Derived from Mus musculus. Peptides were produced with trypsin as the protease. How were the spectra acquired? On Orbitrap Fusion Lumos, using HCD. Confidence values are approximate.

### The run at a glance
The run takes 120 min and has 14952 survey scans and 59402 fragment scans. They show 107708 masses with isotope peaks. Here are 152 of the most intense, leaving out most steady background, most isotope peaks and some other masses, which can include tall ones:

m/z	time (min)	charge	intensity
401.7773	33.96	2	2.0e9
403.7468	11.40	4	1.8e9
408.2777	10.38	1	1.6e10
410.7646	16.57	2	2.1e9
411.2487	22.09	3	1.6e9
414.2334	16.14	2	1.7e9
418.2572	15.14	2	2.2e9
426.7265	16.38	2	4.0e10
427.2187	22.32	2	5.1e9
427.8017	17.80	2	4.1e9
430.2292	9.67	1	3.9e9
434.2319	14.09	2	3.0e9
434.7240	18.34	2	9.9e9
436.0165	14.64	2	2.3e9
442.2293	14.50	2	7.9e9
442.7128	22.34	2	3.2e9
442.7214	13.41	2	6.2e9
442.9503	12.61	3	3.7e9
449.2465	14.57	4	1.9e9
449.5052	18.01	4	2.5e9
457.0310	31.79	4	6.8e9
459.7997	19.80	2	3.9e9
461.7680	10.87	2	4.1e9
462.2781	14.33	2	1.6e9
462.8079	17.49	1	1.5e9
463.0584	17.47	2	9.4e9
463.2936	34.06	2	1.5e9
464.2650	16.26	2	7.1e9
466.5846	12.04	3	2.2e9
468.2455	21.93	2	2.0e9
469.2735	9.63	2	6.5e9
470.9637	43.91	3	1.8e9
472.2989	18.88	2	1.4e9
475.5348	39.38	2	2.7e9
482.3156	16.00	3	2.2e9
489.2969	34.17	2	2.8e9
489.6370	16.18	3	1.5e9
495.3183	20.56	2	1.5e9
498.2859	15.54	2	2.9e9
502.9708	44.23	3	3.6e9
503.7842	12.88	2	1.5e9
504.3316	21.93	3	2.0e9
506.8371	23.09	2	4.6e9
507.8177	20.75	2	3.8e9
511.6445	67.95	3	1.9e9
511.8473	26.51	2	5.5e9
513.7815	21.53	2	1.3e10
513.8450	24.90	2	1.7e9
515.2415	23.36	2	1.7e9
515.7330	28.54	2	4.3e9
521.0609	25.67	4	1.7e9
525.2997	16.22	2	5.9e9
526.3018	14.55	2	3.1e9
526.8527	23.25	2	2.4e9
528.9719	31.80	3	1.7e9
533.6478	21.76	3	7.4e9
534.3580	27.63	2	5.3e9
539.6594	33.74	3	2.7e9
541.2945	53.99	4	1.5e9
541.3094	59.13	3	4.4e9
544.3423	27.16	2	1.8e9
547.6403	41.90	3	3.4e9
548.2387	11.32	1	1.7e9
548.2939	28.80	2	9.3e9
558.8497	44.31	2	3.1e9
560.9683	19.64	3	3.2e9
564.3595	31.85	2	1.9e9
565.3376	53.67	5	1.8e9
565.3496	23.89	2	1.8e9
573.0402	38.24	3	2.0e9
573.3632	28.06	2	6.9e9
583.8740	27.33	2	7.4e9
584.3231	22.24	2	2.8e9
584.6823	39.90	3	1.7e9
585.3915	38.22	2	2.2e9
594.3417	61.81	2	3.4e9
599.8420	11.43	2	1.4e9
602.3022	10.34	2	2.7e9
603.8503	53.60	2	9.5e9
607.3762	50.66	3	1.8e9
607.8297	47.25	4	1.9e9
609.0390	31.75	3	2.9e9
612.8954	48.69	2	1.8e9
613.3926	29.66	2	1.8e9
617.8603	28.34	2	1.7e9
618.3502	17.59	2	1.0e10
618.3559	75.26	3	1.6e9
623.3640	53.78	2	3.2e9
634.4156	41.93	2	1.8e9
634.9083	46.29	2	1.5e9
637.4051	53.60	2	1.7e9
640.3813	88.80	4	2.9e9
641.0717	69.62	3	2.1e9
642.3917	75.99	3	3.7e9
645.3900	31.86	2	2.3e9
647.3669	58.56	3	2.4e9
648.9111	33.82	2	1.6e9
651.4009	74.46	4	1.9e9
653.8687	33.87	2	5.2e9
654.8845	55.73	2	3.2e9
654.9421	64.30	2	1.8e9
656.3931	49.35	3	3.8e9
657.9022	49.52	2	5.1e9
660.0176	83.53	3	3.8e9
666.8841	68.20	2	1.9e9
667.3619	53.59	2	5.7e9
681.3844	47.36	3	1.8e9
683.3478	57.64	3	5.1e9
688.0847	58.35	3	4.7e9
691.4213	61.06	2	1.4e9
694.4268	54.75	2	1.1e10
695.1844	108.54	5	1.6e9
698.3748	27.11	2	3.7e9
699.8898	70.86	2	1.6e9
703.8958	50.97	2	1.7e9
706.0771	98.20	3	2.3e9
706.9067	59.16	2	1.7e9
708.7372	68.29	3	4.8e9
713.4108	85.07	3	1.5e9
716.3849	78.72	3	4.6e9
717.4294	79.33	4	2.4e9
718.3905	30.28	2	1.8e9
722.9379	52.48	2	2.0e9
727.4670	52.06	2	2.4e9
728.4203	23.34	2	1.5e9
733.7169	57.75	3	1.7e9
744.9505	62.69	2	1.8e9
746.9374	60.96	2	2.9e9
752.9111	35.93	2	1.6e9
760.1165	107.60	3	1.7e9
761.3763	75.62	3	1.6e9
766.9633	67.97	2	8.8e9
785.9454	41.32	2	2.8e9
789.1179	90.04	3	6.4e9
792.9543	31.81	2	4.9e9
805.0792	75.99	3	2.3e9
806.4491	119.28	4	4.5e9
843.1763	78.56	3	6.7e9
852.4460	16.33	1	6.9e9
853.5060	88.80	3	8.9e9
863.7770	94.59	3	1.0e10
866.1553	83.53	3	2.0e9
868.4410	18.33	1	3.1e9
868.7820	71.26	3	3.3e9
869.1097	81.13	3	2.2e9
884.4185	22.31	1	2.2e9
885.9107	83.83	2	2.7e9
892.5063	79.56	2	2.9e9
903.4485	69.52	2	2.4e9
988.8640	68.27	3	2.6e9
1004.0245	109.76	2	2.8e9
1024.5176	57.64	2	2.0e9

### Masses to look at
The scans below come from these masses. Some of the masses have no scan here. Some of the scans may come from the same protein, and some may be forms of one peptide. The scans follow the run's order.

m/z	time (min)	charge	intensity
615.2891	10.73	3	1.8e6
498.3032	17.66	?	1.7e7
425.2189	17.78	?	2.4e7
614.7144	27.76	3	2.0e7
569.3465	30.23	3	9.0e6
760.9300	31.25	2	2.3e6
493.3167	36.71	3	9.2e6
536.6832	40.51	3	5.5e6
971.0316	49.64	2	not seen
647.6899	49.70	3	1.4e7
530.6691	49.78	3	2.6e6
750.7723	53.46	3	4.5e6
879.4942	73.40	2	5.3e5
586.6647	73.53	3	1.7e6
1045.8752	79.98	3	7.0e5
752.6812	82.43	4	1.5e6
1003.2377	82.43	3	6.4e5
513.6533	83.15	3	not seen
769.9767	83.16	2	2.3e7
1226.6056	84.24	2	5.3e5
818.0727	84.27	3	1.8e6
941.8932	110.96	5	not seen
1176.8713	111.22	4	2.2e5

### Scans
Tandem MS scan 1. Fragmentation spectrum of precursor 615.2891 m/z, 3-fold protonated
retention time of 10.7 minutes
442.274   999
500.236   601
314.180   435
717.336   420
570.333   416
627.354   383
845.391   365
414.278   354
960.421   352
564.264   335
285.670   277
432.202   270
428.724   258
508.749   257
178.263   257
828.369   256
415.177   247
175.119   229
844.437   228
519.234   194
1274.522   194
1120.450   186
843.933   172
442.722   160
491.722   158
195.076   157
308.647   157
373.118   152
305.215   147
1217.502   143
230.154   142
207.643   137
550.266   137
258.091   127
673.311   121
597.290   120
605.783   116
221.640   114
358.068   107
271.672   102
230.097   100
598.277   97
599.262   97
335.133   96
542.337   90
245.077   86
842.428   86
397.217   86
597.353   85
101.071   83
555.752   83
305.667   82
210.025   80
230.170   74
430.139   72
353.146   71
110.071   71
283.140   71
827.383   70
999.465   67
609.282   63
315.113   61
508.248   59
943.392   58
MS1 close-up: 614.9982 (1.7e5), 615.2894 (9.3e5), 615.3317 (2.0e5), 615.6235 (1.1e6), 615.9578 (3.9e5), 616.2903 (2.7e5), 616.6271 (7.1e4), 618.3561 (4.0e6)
Annotation: 175.119 is y1 | 432.202 is y3 | 519.234 is y4 | 308.647 is y5(2+) | 717.336 is y6 | 845.391 is y7 | 960.421 is y8 | 1120.450 is y9 | 1217.502 is y10 | 1274.522 is y11 | 442.274 is b1 | 221.640 is b1(2+) | 570.333 is b2 | 285.670 is b2(2+) | 627.354 is b3 | 314.180 is b3(2+) | 442.722 is b5(2+) | 999.465 is b6 | 500.236 is b6(2+) | 564.264 is b7(2+) | 415.177 is y3-NH3 | 598.277 is y5-H2O | 599.262 is y5-NH3 | 827.383 is y7-H2O | 828.369 is y7-NH3 | 943.392 is y8-NH3 | 305.667 is b3-NH3(2+) | 491.722 is b6-NH3(2+) | 555.752 is b7-NH3(2+) | 605.783 is b8-H2O(2+) | 414.278 is a1 | 542.337 is a2 | 609.282 is parent-H2O(3+) | 230.097 is internal PC[Carbamidomethyl]-CO | 258.091 is internal PC[Carbamidomethyl] | 283.140 is internal QGP | 315.113 is internal GPC[Carbamidomethyl] | 373.118 is internal PC[Carbamidomethyl]D | 430.139 is internal GPC[Carbamidomethyl]D | 101.071 is imm. Q | 110.071 is imm. H | 305.215 is tag ion
Candidate: [TMTpro]-HQGPC[Carbamidomethyl]DQTPSPC[Carbamidomethyl]R, very strong, 99%
Source protein: Agrin (Agrn, A2ASQ1)

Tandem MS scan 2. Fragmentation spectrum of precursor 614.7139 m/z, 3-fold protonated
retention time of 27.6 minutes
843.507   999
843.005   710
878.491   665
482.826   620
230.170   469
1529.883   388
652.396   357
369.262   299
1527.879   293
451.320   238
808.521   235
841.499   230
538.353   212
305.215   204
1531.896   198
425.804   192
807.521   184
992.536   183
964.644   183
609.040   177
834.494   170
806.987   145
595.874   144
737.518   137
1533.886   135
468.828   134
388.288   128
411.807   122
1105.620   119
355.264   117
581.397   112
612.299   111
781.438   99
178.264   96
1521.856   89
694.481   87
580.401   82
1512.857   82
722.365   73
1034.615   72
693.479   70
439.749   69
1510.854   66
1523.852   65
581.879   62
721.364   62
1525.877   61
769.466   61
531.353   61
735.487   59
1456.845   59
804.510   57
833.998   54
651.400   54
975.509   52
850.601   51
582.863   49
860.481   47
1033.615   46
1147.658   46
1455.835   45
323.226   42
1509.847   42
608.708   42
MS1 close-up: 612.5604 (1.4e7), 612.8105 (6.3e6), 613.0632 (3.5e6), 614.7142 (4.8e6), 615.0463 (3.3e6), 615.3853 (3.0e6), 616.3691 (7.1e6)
Annotation: 451.320 is y1 | 538.353 is y2 | 652.396 is y3 | 781.438 is y4 | 878.491 is y5 | 439.749 is y5(2+) | 992.536 is y6 | 1105.620 is y7 | 737.518 is b1 | 369.262 is b1(2+) | 850.601 is b2 | 425.804 is b2(2+) | 964.644 is b3 | 482.826 is b3(2+) | 531.353 is b4(2+) | 595.874 is b5(2+) | 860.481 is y5-H2O | 975.509 is y6-NH3 | 608.708 is parent-H2O(3+) | 609.040 is parent-NH3(3+) | 305.215 is tag ion
Candidate: [TMTpro]-K[TMTpro]INPENSK[TMTpro], very strong, 99%
Source protein: Nuclear migration protein nudC (Nudc, O35685)

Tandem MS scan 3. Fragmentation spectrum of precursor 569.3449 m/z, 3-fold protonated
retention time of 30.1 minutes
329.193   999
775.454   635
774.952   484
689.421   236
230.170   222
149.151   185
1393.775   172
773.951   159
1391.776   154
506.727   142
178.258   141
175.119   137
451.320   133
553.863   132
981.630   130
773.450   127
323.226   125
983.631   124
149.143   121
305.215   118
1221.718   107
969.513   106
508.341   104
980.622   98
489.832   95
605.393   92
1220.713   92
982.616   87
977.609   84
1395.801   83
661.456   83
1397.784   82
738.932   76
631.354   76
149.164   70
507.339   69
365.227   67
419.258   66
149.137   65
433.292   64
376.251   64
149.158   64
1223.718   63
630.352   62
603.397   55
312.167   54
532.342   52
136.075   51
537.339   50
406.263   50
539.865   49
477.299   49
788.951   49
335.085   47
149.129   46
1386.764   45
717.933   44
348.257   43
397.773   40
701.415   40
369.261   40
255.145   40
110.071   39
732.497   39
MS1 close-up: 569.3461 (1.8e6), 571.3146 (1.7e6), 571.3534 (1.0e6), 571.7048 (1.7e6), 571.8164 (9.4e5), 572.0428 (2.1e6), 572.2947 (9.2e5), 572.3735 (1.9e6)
Annotation: 175.119 is y1 | 329.193 is y3 | 969.513 is y10 | 369.261 is b1(2+) | 397.773 is b2(2+) | 433.292 is b3(2+) | 489.832 is b4(2+) | 553.863 is b5(2+) | 603.397 is b6(2+) | 689.421 is b8(2+) | 717.933 is b9(2+) | 255.145 is y2-NH3 | 312.167 is y3-NH3 | 305.215 is tag ion
Candidate: [TMTpro]-K[TMTpro]GALQVGDGPR, very strong, 99%
Source protein: Agrin (Agrn, A2ASQ1)

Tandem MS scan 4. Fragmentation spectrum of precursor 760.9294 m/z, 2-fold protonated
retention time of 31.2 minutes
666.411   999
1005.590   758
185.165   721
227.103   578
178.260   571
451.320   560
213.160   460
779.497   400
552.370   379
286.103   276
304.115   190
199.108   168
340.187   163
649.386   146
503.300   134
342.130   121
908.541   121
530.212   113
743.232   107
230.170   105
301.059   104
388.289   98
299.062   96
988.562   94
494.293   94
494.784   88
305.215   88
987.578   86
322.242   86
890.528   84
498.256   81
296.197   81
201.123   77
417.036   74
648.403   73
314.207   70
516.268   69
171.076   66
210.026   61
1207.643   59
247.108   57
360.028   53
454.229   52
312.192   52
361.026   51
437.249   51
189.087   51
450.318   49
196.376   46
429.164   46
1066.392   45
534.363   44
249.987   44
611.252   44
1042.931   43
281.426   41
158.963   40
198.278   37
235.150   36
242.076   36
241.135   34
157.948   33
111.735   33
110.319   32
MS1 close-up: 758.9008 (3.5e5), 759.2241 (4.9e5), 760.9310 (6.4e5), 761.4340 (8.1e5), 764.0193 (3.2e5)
Annotation: 451.320 is y1 | 552.370 is y2 | 666.411 is y3 | 779.497 is y4 | 908.541 is y5 | 1005.590 is y6 | 503.300 is y6(2+) | 1207.643 is y8 | 213.160 is b2 | 314.207 is b3 | 516.268 is b5 | 534.363 is y2-H2O | 648.403 is y3-H2O | 649.386 is y3-NH3 | 890.528 is y5-H2O | 987.578 is y6-H2O | 988.562 is y6-NH3 | 494.293 is y6-H2O(2+) | 494.784 is y6-NH3(2+) | 296.197 is b3-H2O | 498.256 is b5-H2O | 185.165 is a2 | 171.076 is internal TS-H2O | 189.087 is internal TS | 199.108 is internal PE-CO | 201.123 is internal VT | 227.103 is internal PE | 286.103 is internal TSD-H2O | 304.115 is internal TSD | 340.187 is internal PEI | 342.130 is internal DPE | 429.164 is internal SDPE | 454.229 is internal PEIN | 305.215 is tag ion
Candidate: LVTSDPEINTK[TMTpro], very strong, 99%
Source protein: Nuclear migration protein nudC (Nudc, O35685)

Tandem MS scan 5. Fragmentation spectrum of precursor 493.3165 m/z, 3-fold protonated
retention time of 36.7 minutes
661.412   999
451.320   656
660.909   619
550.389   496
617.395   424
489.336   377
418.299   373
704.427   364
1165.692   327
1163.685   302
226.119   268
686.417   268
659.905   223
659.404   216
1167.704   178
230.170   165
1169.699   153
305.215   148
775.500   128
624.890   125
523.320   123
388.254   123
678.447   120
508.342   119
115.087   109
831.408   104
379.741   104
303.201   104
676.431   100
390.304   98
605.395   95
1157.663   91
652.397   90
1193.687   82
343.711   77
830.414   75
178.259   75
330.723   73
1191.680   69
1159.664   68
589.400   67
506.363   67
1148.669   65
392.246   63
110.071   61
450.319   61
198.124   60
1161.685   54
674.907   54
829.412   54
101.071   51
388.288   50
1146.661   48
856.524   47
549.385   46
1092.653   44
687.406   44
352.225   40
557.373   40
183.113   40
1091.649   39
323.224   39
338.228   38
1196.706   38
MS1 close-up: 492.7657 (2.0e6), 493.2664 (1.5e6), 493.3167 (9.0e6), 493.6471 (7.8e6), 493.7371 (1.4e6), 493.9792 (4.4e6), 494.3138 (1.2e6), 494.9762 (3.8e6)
Annotation: 451.320 is y1 | 508.342 is y2 | 605.395 is y3 | 303.201 is y3(2+) | 775.500 is y5 | 388.254 is y5(2+) | 418.299 is b1 | 352.225 is b3(2+) | 379.741 is y5-NH3(2+) | 557.373 is b2-NH3 | 686.417 is b3-NH3 | 343.711 is b3-NH3(2+) | 856.524 is b5-NH3 | 390.304 is a1 | 305.215 is tag ion
Candidate: [TMTpro]-LRELGPGK[TMTpro], very strong, 99%
Source protein: Agrin (Agrn, A2ASQ1)

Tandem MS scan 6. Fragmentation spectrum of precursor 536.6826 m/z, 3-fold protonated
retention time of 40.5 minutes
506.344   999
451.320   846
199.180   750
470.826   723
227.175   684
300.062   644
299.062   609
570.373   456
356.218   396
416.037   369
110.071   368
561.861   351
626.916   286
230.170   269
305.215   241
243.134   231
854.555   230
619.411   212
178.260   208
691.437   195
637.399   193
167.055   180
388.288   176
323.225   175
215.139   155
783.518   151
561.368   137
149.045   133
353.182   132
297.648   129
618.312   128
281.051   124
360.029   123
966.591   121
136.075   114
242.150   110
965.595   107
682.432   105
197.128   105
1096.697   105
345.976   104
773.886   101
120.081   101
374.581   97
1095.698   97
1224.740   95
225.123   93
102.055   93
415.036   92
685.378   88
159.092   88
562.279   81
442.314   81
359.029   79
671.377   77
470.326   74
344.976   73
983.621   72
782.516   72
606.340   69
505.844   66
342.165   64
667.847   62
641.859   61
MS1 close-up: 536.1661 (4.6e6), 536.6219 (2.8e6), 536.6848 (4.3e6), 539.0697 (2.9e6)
Annotation: 451.320 is y1 | 442.314 is y2(2+) | 470.826 is y3(2+) | 506.344 is y4(2+) | 570.373 is y5(2+) | 626.916 is y6(2+) | 691.437 is y7(2+) | 227.175 is b2 | 356.218 is b3 | 561.861 is y5-NH3(2+) | 682.432 is y7-H2O(2+) | 199.180 is a2 | 215.139 is internal LE-CO | 225.123 is internal LE-H2O | 242.150 is internal LQ | 243.134 is internal LE | 561.368 is internal AGK[TMTpro] | 102.055 is imm. E | 305.215 is tag ion
Candidate: LLELQAGK[TMTpro]K[TMTpro], very strong, 99%
Source protein: Glucosidase 2 subunit beta (Prkcsh, O08795)

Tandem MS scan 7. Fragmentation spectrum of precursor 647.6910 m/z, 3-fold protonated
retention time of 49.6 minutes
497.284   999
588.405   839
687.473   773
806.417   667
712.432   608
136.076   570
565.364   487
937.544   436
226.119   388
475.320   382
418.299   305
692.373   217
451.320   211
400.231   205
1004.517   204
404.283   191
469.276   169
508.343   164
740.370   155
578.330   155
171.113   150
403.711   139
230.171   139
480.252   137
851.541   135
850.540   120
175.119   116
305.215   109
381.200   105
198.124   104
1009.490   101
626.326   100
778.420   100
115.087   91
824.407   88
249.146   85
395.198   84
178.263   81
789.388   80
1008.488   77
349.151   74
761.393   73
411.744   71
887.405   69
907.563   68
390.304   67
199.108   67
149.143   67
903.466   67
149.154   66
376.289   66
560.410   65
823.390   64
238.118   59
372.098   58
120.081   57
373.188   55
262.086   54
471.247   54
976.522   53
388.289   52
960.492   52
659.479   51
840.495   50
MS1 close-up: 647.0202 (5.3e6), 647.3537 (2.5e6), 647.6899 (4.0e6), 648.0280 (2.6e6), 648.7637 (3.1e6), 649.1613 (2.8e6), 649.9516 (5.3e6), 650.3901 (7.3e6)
Annotation: 451.320 is y1 | 508.343 is y2 | 565.364 is y3 | 712.432 is y4 | 840.495 is y5 | 937.544 is y6 | 469.276 is y6(2+) | 418.299 is b1 | 578.330 is b2 | 692.373 is b3 | 806.417 is b4 | 903.466 is b5 | 1004.517 is b6 | 789.388 is b4-NH3 | 390.304 is a1 | 778.420 is a4 | 976.522 is a6 | 373.188 is internal PQF | 120.081 is imm. F | 305.215 is tag ion
Candidate: [TMTpro]-LC[Carbamidomethyl]NNPTPQFGGK[TMTpro], very strong, 99%
Source protein: Thrombospondin-1 (Thbs1, P35441)

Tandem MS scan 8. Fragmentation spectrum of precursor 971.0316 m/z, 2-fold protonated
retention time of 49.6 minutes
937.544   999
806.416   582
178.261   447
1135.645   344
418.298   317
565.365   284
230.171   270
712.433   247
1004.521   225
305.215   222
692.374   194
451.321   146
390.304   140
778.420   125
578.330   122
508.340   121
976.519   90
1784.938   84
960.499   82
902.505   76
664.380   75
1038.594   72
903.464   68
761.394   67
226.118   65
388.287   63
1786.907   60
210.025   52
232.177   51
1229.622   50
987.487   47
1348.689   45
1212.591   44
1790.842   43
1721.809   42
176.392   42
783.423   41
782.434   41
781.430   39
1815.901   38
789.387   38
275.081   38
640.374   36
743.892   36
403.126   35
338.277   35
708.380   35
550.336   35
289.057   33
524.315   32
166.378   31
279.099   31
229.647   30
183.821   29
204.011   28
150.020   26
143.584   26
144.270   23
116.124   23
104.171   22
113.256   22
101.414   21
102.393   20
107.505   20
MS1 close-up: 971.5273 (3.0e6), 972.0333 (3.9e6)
Same neutral mass as scan 7, at another charge and at about the same time. Shared peaks include scan 7's b4, b5, b6, y1, y2, y3, y4 and y6.
Annotation: 451.321 is y1 | 508.340 is y2 | 565.365 is y3 | 712.433 is y4 | 937.544 is y6 | 1038.594 is y7 | 1135.645 is y8 | 418.298 is b1 | 578.330 is b2 | 692.374 is b3 | 806.416 is b4 | 903.464 is b5 | 1004.521 is b6 | 1229.622 is b8 | 789.387 is b4-NH3 | 987.487 is b6-NH3 | 1212.591 is b8-NH3 | 390.304 is a1 | 550.336 is a2 | 664.380 is a3 | 778.420 is a4 | 976.519 is a6 | 226.118 is internal PQ | 275.081 is internal C[Carbamidomethyl]N | 305.215 is tag ion
Candidate: [TMTpro]-LC[Carbamidomethyl]NNPTPQFGGK[TMTpro], very strong, 99%
Source protein: Thrombospondin-1 (Thbs1, P35441)

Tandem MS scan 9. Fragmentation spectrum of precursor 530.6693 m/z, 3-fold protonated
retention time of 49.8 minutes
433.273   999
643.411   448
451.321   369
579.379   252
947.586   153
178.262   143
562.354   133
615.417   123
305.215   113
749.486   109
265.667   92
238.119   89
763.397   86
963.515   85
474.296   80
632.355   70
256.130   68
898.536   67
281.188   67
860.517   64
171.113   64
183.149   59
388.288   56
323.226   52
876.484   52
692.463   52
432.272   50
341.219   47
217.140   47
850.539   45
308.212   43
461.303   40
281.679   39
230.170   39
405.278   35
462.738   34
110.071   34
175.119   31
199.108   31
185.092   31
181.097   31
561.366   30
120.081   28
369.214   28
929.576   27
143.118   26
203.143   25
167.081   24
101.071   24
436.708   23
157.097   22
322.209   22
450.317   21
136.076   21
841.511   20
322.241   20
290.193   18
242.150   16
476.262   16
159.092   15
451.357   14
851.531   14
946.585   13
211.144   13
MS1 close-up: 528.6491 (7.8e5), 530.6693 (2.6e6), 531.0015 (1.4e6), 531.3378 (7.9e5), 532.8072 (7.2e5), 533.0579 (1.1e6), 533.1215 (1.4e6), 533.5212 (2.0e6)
Annotation: 451.321 is y1 | 579.379 is y2 | 290.193 is y2(2+) | 692.463 is y3 | 749.486 is y4 | 850.539 is y5 | 947.586 is y6 | 474.296 is y6(2+) | 433.273 is b1 | 643.411 is b3 | 841.511 is b5 | 898.536 is b6 | 561.366 is y2-H2O | 562.354 is y2-NH3 | 281.679 is y2-NH3(2+) | 929.576 is y6-H2O | 405.278 is a1 | 615.417 is a3 | 143.118 is internal GL-CO | 171.113 is internal GL | 181.097 is internal PT-H2O | 183.149 is internal PL-CO | 199.108 is internal PT | 211.144 is internal PL | 238.119 is internal PTG-H2O | 242.150 is internal LQ | 256.130 is internal PTG | 369.214 is internal LPTG | 101.071 is imm. Q | 305.215 is tag ion
Candidate: [TMTpro]-QPLPTGLQK[TMTpro], very strong, 99%
Source protein: Vacuolar protein sorting-associated protein 33A (Vps33a, Q9D2N9)

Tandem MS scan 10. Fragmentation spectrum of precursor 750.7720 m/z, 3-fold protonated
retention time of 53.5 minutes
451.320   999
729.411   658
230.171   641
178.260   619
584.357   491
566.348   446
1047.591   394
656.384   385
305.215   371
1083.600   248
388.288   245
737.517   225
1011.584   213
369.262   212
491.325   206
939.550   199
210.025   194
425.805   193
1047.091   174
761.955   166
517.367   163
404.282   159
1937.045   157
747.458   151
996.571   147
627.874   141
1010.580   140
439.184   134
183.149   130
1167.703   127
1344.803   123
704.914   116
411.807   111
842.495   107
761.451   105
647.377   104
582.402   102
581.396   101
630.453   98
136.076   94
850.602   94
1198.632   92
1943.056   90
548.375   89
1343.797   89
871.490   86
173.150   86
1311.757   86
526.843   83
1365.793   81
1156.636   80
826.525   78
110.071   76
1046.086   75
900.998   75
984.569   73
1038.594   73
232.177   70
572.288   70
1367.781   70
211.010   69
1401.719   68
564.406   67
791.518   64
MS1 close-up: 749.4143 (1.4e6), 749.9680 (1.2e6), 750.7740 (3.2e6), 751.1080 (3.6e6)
Annotation: 451.320 is y1 | 566.348 is y2 | 729.411 is y3 | 842.495 is y4 | 939.550 is y5 | 996.571 is y6 | 1083.600 is y7 | 1198.632 is y8 | 737.517 is b1 | 369.262 is b1(2+) | 850.602 is b2 | 425.805 is b2(2+) | 491.325 is b3(2+) | 526.843 is b4(2+) | 1167.703 is b5 | 584.357 is b5(2+) | 627.874 is b6(2+) | 1311.757 is b7 | 656.384 is b7(2+) | 704.914 is b8(2+) | 761.451 is b9(2+) | 647.377 is b7-H2O(2+) | 136.076 is imm. Y | 305.215 is tag ion | 761.955 is b9(2+) isotope
Candidate: [TMTpro]-K[TMTpro]IMADSGPIYDK[TMTpro], very strong, 99%
Source protein: Thrombospondin-1 (Thbs1, P35441)

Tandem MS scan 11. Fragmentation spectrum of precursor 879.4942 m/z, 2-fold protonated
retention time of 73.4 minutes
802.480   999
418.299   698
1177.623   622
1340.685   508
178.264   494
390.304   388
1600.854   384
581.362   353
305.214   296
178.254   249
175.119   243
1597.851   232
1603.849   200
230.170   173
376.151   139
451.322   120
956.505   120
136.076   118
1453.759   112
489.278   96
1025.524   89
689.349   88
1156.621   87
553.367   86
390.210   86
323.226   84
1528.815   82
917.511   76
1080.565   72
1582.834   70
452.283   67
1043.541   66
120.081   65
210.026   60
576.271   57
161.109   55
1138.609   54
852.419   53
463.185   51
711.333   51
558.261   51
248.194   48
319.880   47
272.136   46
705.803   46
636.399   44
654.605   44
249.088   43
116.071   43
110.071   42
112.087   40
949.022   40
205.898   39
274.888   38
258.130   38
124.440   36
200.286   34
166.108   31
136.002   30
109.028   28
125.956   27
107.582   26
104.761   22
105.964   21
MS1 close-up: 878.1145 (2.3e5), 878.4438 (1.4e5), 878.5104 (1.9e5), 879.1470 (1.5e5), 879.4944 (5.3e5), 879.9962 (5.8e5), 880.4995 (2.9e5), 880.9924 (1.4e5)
Annotation: 175.119 is y1 | 390.210 is y3 | 489.278 is y4 | 802.480 is y7 | 917.511 is y8 | 1080.565 is y9 | 1177.623 is y10 | 1340.685 is y11 | 418.299 is b1 | 581.362 is b2 | 956.505 is b5 | 1043.541 is b6 | 1156.621 is b7 | 272.136 is y2-NH3 | 1025.524 is b6-H2O | 1138.609 is b7-H2O | 390.304 is a1 | 553.367 is a2 | 376.151 is internal PYD | 463.185 is internal PYDS | 576.271 is internal PYDSL | 689.349 is internal PYDSLI | 112.087 is imm. R-NH3 | 136.076 is imm. Y | 305.214 is tag ion
Candidate: [TMTpro]-IYPYDSLIVTNR, very strong, 99%
Source protein: Actin-binding LIM protein 2 (Ablim2, Q8BL65)

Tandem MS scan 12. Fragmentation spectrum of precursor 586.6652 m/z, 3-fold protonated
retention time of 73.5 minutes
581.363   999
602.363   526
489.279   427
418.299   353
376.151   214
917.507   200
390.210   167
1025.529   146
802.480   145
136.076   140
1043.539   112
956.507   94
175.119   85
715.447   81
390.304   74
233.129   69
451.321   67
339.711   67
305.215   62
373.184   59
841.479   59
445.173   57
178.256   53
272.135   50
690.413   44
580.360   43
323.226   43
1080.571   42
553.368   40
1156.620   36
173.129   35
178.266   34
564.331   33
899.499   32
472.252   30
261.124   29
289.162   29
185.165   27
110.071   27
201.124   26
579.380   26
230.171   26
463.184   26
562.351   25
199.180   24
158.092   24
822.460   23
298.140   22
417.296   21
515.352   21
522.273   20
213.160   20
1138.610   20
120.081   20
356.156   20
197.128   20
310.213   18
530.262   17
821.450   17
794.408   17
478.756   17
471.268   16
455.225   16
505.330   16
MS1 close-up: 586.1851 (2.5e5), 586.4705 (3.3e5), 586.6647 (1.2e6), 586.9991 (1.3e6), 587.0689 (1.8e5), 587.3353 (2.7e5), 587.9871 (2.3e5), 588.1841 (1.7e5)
Same neutral mass as scan 11, in a different charge state and at about the same time. The peaks in common include that scan's b6, b7, y1, y3, y4, y7, y8 and y9.
Annotation: 175.119 is y1 | 289.162 is y2 | 390.210 is y3 | 489.279 is y4 | 602.363 is y5 | 715.447 is y6 | 802.480 is y7 | 917.507 is y8 | 1080.571 is y9 | 418.299 is b1 | 581.363 is b2 | 841.479 is b4 | 956.507 is b5 | 1043.539 is b6 | 1156.620 is b7 | 158.092 is y1-NH3 | 272.135 is y2-NH3 | 373.184 is y3-NH3 | 471.268 is y4-H2O | 472.252 is y4-NH3 | 899.499 is y8-H2O | 1025.529 is b6-H2O | 1138.610 is b7-H2O | 390.304 is a1 | 553.368 is a2 | 173.129 is internal SL-CO | 185.165 is internal IV-CO | 201.124 is internal SL | 213.160 is internal IV | 233.129 is internal YP-CO | 261.124 is internal YP | 376.151 is internal PYD | 463.184 is internal PYDS | 136.076 is imm. Y | 305.215 is tag ion
Candidate: [TMTpro]-IYPYDSLIVTNR, very strong, 99%
Source protein: Actin-binding LIM protein 2 (Ablim2, Q8BL65)

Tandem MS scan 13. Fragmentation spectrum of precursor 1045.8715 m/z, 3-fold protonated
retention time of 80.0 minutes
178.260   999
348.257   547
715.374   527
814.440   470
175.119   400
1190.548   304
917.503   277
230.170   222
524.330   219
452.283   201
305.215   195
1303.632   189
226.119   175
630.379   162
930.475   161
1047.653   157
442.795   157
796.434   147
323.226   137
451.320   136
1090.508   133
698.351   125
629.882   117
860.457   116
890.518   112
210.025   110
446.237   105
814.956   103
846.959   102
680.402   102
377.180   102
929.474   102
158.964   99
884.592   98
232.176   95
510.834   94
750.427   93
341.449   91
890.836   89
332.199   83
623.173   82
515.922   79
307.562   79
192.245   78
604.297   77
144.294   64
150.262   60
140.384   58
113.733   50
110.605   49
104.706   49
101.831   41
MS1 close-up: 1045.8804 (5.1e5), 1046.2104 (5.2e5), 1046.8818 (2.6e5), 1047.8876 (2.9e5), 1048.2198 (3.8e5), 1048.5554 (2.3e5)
Annotation: 175.119 is y1 | 377.180 is y3 | 715.374 is y6 | 814.440 is y7 | 929.474 is y8 | 1190.548 is y10 | 1303.632 is y11 | 452.283 is b1 | 884.592 is b2 | 442.795 is b2(2+) | 1047.653 is b3 | 524.330 is b3(2+) | 629.882 is b5(2+) | 680.402 is b6(2+) | 860.457 is b9(2+) | 698.351 is y6-NH3 | 796.434 is y7-H2O | 226.119 is internal PQ | 305.215 is tag ion | 630.379 is b5(2+) isotope
Candidate: [TMTpro]-FK[TMTpro]YPNTAC[Carbamidomethyl]ELLTC[Carbamidomethyl]DVPQISDR, very strong, 99%
Source protein: Serine/threonine-protein phosphatase 6 regulatory subunit 2 (Ppp6r2, Q8R3Q2)

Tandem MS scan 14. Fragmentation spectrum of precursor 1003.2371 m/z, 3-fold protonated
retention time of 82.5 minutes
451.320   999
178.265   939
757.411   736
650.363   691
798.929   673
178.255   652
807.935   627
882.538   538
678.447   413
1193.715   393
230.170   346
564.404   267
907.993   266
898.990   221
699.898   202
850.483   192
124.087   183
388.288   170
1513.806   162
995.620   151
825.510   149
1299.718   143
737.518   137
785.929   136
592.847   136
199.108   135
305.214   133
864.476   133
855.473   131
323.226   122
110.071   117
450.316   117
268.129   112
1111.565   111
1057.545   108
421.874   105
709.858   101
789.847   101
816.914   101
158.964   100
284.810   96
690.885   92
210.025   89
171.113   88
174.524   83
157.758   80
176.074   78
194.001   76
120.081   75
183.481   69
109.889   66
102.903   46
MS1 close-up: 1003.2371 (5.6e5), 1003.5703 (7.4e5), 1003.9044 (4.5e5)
Annotation: 451.320 is y1 | 564.404 is y2 | 678.447 is y3 | 825.510 is y4 | 882.538 is y5 | 995.620 is y6 | 1193.715 is y8 | 737.518 is b1 | 592.847 is b5(2+) | 1299.718 is b6 | 650.363 is b6(2+) | 699.898 is b7(2+) | 1513.806 is b8 | 757.411 is b8(2+) | 807.935 is b9(2+) | 864.476 is b10(2+) | 907.993 is b11(2+) | 690.885 is b7-H2O(2+) | 798.929 is b9-H2O(2+) | 855.473 is b10-H2O(2+) | 898.990 is b11-H2O(2+) | 171.113 is internal LG | 199.108 is internal PT | 120.081 is imm. F | 305.214 is tag ion
Candidate: [TMTpro]-K[TMTpro]FNGEDVDTISPTLGFNIK[TMTpro], very strong, 99%
Source protein: ADP-ribosylation factor-like protein 2 (Arl2, Q9D0J4)

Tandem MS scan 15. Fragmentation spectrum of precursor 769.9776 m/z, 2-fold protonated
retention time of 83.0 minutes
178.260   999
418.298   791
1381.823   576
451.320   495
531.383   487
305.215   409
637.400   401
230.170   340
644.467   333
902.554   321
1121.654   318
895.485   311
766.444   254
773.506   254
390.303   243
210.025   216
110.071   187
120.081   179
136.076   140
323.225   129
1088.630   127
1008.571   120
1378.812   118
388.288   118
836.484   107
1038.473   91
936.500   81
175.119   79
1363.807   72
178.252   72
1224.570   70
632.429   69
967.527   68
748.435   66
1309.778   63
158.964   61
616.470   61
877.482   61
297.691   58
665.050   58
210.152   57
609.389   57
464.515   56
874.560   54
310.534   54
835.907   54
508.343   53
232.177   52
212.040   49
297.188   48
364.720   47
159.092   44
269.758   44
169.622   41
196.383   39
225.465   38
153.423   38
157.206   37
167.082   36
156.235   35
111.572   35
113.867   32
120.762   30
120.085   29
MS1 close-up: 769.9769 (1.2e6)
Annotation: 451.320 is y1 | 637.400 is y2 | 766.444 is y3 | 895.485 is y4 | 1008.571 is y5 | 1121.654 is y6 | 418.298 is b1 | 531.383 is b2 | 644.467 is b3 | 773.506 is b4 | 902.554 is b5 | 1088.630 is b6 | 748.435 is y3-H2O | 877.482 is y4-H2O | 390.303 is a1 | 616.470 is a3 | 874.560 is a5 | 159.092 is imm. W | 305.215 is tag ion
Candidate: [TMTpro]-ILIEEWK[TMTpro], very strong, 99%
Source protein: Glucosidase 2 subunit beta (Prkcsh, O08795)

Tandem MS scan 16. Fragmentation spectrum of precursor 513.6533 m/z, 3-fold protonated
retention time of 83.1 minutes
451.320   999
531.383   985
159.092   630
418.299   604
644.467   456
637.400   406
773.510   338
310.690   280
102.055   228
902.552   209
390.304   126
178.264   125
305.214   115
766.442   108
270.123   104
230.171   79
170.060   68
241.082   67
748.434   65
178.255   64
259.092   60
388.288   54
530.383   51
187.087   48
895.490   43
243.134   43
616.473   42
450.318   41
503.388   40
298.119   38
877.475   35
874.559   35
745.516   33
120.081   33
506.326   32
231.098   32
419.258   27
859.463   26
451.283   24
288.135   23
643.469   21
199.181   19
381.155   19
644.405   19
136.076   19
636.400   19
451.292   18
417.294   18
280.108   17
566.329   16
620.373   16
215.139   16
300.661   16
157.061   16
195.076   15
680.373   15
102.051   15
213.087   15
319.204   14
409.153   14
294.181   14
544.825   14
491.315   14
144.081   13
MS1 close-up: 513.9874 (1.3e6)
Same neutral mass as scan 15, in a different charge state and at about the same time. Recurring here: that scan's b2, b3, b4, b5, y1, y2, y3 and y4.
Annotation: 451.320 is y1 | 637.400 is y2 | 319.204 is y2(2+) | 766.442 is y3 | 895.490 is y4 | 418.299 is b1 | 531.383 is b2 | 644.467 is b3 | 773.510 is b4 | 902.552 is b5 | 620.373 is y2-NH3 | 310.690 is y2-NH3(2+) | 748.434 is y3-H2O | 877.475 is y4-H2O | 390.304 is a1 | 503.388 is a2 | 616.473 is a3 | 745.516 is a4 | 874.559 is a5 | 215.139 is internal IE-CO | 231.098 is internal EE-CO | 241.082 is internal EE-H2O | 243.134 is internal IE | 259.092 is internal EE | 102.055 is imm. E | 159.092 is imm. W | 305.214 is tag ion
Candidate: [TMTpro]-ILIEEWK[TMTpro], very strong, 99%
Source protein: Glucosidase 2 subunit beta (Prkcsh, O08795)

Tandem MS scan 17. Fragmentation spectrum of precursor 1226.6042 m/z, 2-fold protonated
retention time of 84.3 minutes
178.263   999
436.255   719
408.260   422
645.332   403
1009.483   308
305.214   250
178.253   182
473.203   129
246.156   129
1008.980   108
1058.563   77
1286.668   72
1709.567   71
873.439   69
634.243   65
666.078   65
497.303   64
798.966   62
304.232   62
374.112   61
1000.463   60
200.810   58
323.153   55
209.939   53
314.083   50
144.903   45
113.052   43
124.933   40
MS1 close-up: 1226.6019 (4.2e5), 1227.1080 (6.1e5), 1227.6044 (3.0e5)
Annotation: 246.156 is y2 | 645.332 is y6 | 873.439 is y8 | 1286.668 is y12 | 1008.980 is y18(2+) | 436.255 is b1 | 1000.463 is y18-NH3(2+) | 408.260 is a1 | 473.203 is internal PPYD | 305.214 is tag ion
Candidate: [TMTpro]-MPPYDEETQAIIDAAQEAR, strong, 90%
Source protein: Glucosidase 2 subunit beta (Prkcsh, O08795)

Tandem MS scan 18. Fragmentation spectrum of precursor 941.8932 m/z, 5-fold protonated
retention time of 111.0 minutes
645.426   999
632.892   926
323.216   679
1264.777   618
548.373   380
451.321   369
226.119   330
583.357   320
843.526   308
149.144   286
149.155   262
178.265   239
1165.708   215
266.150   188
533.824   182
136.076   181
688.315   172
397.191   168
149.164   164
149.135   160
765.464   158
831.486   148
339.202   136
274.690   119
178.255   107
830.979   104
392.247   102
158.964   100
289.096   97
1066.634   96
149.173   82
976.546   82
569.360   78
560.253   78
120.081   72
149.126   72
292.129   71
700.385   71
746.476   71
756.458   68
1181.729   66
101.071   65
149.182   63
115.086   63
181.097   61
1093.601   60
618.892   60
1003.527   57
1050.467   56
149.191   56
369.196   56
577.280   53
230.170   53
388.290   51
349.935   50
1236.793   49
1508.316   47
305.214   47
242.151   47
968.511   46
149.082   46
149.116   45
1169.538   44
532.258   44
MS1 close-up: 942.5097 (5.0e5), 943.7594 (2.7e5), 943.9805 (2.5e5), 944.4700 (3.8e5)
Annotation: 451.321 is y1 | 548.373 is y2 | 274.690 is y2(2+) | 645.426 is y3 | 323.216 is y3(2+) | 746.476 is y4 | 843.526 is y5 | 1181.729 is y8 | 1066.634 is b4 | 533.824 is b4(2+) | 1165.708 is b5 | 583.357 is b5(2+) | 1264.777 is b6 | 632.892 is b6(2+) | 765.464 is b9(2+) | 830.979 is b10(2+) | 976.546 is b12(2+) | 1093.601 is b14(2+) | 756.458 is b9-H2O(2+) | 226.119 is internal PQ | 242.151 is internal QL | 266.150 is internal PPA | 289.096 is internal C[Carbamidomethyl]Q | 292.129 is internal YQ | 339.202 is internal PQL | 397.191 is internal PPAM | 560.253 is internal PPAMY | 688.315 is internal PPAMYQ | 101.071 is imm. Q | 120.081 is imm. F | 136.076 is imm. Y | 305.214 is tag ion | 831.486 is b10(2+) isotope
Candidate: [TMTpro]-K[TMTpro]AEEVVPPAMYQFSQYVC[Carbamidomethyl]QQTGLEMPQLPTPPK[TMTpro] at M+1, very weak, 30%; [TMTpro]-K[TMTpro]AEEVVPPAMYQFSQYVC[Carbamidomethyl]QQ[Deamidated]TGLEMPQLPTPPK[TMTpro], very weak, 20%; [TMTpro]-K[TMTpro]AEEVVPPAMYQFSQYVC[Carbamidomethyl]Q[Deamidated]QTGLEMPQLPTPPK[TMTpro], very weak, 20%; [TMTpro]-K[TMTpro]AEEVVPPAMYQFSQ[Deamidated]YVC[Carbamidomethyl]QQTGLEMPQLPTPPK[TMTpro], very weak, 15%
A deamidated peptide is hard to tell from a heavier isotope of the unmodified one.
Source protein: MICOS complex subunit MIC13 (Micos13, Q8R404)

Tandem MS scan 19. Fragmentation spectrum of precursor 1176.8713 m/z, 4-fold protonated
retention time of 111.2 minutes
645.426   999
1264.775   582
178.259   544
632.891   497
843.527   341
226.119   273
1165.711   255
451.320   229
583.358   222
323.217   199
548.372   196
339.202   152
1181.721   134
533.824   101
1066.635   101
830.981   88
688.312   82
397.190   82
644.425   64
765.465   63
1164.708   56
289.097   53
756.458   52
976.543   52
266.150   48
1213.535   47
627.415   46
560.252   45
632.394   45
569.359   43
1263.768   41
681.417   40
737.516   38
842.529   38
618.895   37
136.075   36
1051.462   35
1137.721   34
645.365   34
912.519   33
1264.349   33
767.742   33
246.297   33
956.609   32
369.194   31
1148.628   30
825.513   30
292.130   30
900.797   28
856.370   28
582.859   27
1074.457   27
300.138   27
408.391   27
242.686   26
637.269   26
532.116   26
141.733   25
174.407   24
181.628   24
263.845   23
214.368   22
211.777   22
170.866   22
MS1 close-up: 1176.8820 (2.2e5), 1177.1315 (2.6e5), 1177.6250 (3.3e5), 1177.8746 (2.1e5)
Annotation: 451.320 is y1 | 548.372 is y2 | 645.426 is y3 | 323.217 is y3(2+) | 843.527 is y5 | 956.609 is y6 | 1181.721 is y8 | 737.516 is b1 | 1066.635 is b4 | 533.824 is b4(2+) | 1165.711 is b5 | 583.358 is b5(2+) | 1264.775 is b6 | 632.891 is b6(2+) | 681.417 is b7(2+) | 765.465 is b9(2+) | 830.981 is b10(2+) | 912.519 is b11(2+) | 976.543 is b12(2+) | 627.415 is y3-H2O | 825.513 is y5-H2O | 756.458 is b9-H2O(2+) | 1148.628 is b15-H2O(2+) | 226.119 is internal PQ | 266.150 is internal PPA | 289.097 is internal C[Carbamidomethyl]Q | 292.130 is internal YQ | 300.138 is internal PAM | 339.202 is internal PQL | 397.190 is internal PPAM | 560.252 is internal PPAMY | 688.312 is internal PPAMYQ | 136.075 is imm. Y
Candidate: [TMTpro]-K[TMTpro]AEEVVPPAMYQFSQYVC[Carbamidomethyl]QQTGLEMPQLPTPPK[TMTpro], strong, 90%
Source protein: MICOS complex subunit MIC13 (Micos13, Q8R404)

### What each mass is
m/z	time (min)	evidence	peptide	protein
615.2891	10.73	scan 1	[TMTpro]-HQGPC[Carbamidomethyl]DQTPSPC[Carbamidomethyl]R	Agrn
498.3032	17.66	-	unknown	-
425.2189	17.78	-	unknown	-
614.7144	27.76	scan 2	[TMTpro]-K[TMTpro]INPENSK[TMTpro]	Nudc
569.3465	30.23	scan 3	[TMTpro]-K[TMTpro]GALQVGDGPR	Agrn
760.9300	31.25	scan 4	LVTSDPEINTK[TMTpro]	Nudc
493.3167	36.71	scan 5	[TMTpro]-LRELGPGK[TMTpro]	Agrn
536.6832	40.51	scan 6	LLELQAGK[TMTpro]K[TMTpro]	Prkcsh
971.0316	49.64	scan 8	[TMTpro]-LC[Carbamidomethyl]NNPTPQFGGK[TMTpro]	Thbs1
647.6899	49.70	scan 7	[TMTpro]-LC[Carbamidomethyl]NNPTPQFGGK[TMTpro]	Thbs1
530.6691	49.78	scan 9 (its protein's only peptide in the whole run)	[TMTpro]-QPLPTGLQK[TMTpro]	Vps33a (rests on one peptide)
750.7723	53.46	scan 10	[TMTpro]-K[TMTpro]IMADSGPIYDK[TMTpro]	Thbs1
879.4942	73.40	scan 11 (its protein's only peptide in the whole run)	[TMTpro]-IYPYDSLIVTNR	Ablim2 (rests on one peptide)
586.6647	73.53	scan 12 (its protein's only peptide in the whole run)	[TMTpro]-IYPYDSLIVTNR	Ablim2 (rests on one peptide)
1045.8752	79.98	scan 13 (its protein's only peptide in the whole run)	[TMTpro]-FK[TMTpro]YPNTAC[Carbamidomethyl]ELLTC[Carbamidomethyl]DVPQISDR	Ppp6r2 (rests on one peptide)
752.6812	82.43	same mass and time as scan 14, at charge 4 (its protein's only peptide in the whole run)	[TMTpro]-K[TMTpro]FNGEDVDTISPTLGFNIK[TMTpro]	Arl2 (rests on one peptide)
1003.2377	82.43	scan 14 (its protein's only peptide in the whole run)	[TMTpro]-K[TMTpro]FNGEDVDTISPTLGFNIK[TMTpro]	Arl2 (rests on one peptide)
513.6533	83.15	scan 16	[TMTpro]-ILIEEWK[TMTpro]	Prkcsh
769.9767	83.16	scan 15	[TMTpro]-ILIEEWK[TMTpro]	Prkcsh
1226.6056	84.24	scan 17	[TMTpro]-MPPYDEETQAIIDAAQEAR	Prkcsh
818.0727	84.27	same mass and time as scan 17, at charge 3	[TMTpro]-MPPYDEETQAIIDAAQEAR	Prkcsh
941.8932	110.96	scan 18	[TMTpro]-K[TMTpro]AEEVVPPAMYQFSQYVC[Carbamidomethyl]QQTGLEMPQLPTPPK[TMTpro] at M+1 (uncertain)	Micos13
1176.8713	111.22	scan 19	[TMTpro]-K[TMTpro]AEEVVPPAMYQFSQYVC[Carbamidomethyl]QQTGLEMPQLPTPPK[TMTpro]	Micos13

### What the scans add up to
- Scans 1, 3 and 5: 3 peptides of Agrin (Agrn, A2ASQ1). These scans cover residues 352-364, 1075-1082 and 1617-1627 of its 1950 residues.
- Scans 2 and 4: 2 peptides of Nuclear migration protein nudC (Nudc, O35685). These scans cover residues 258-276 of its 332 residues.
- Scans 6, 15, 16 and 17: 3 peptides of Glucosidase 2 subunit beta (Prkcsh, O08795). These scans cover residues 143-149, 159-167 and 349-367 of its 521 residues.
- Scans 7, 8 and 10: 2 peptides of Thrombospondin-1 (Thbs1, P35441). These scans cover residues 518-529 and 1130-1141 of its 1170 residues.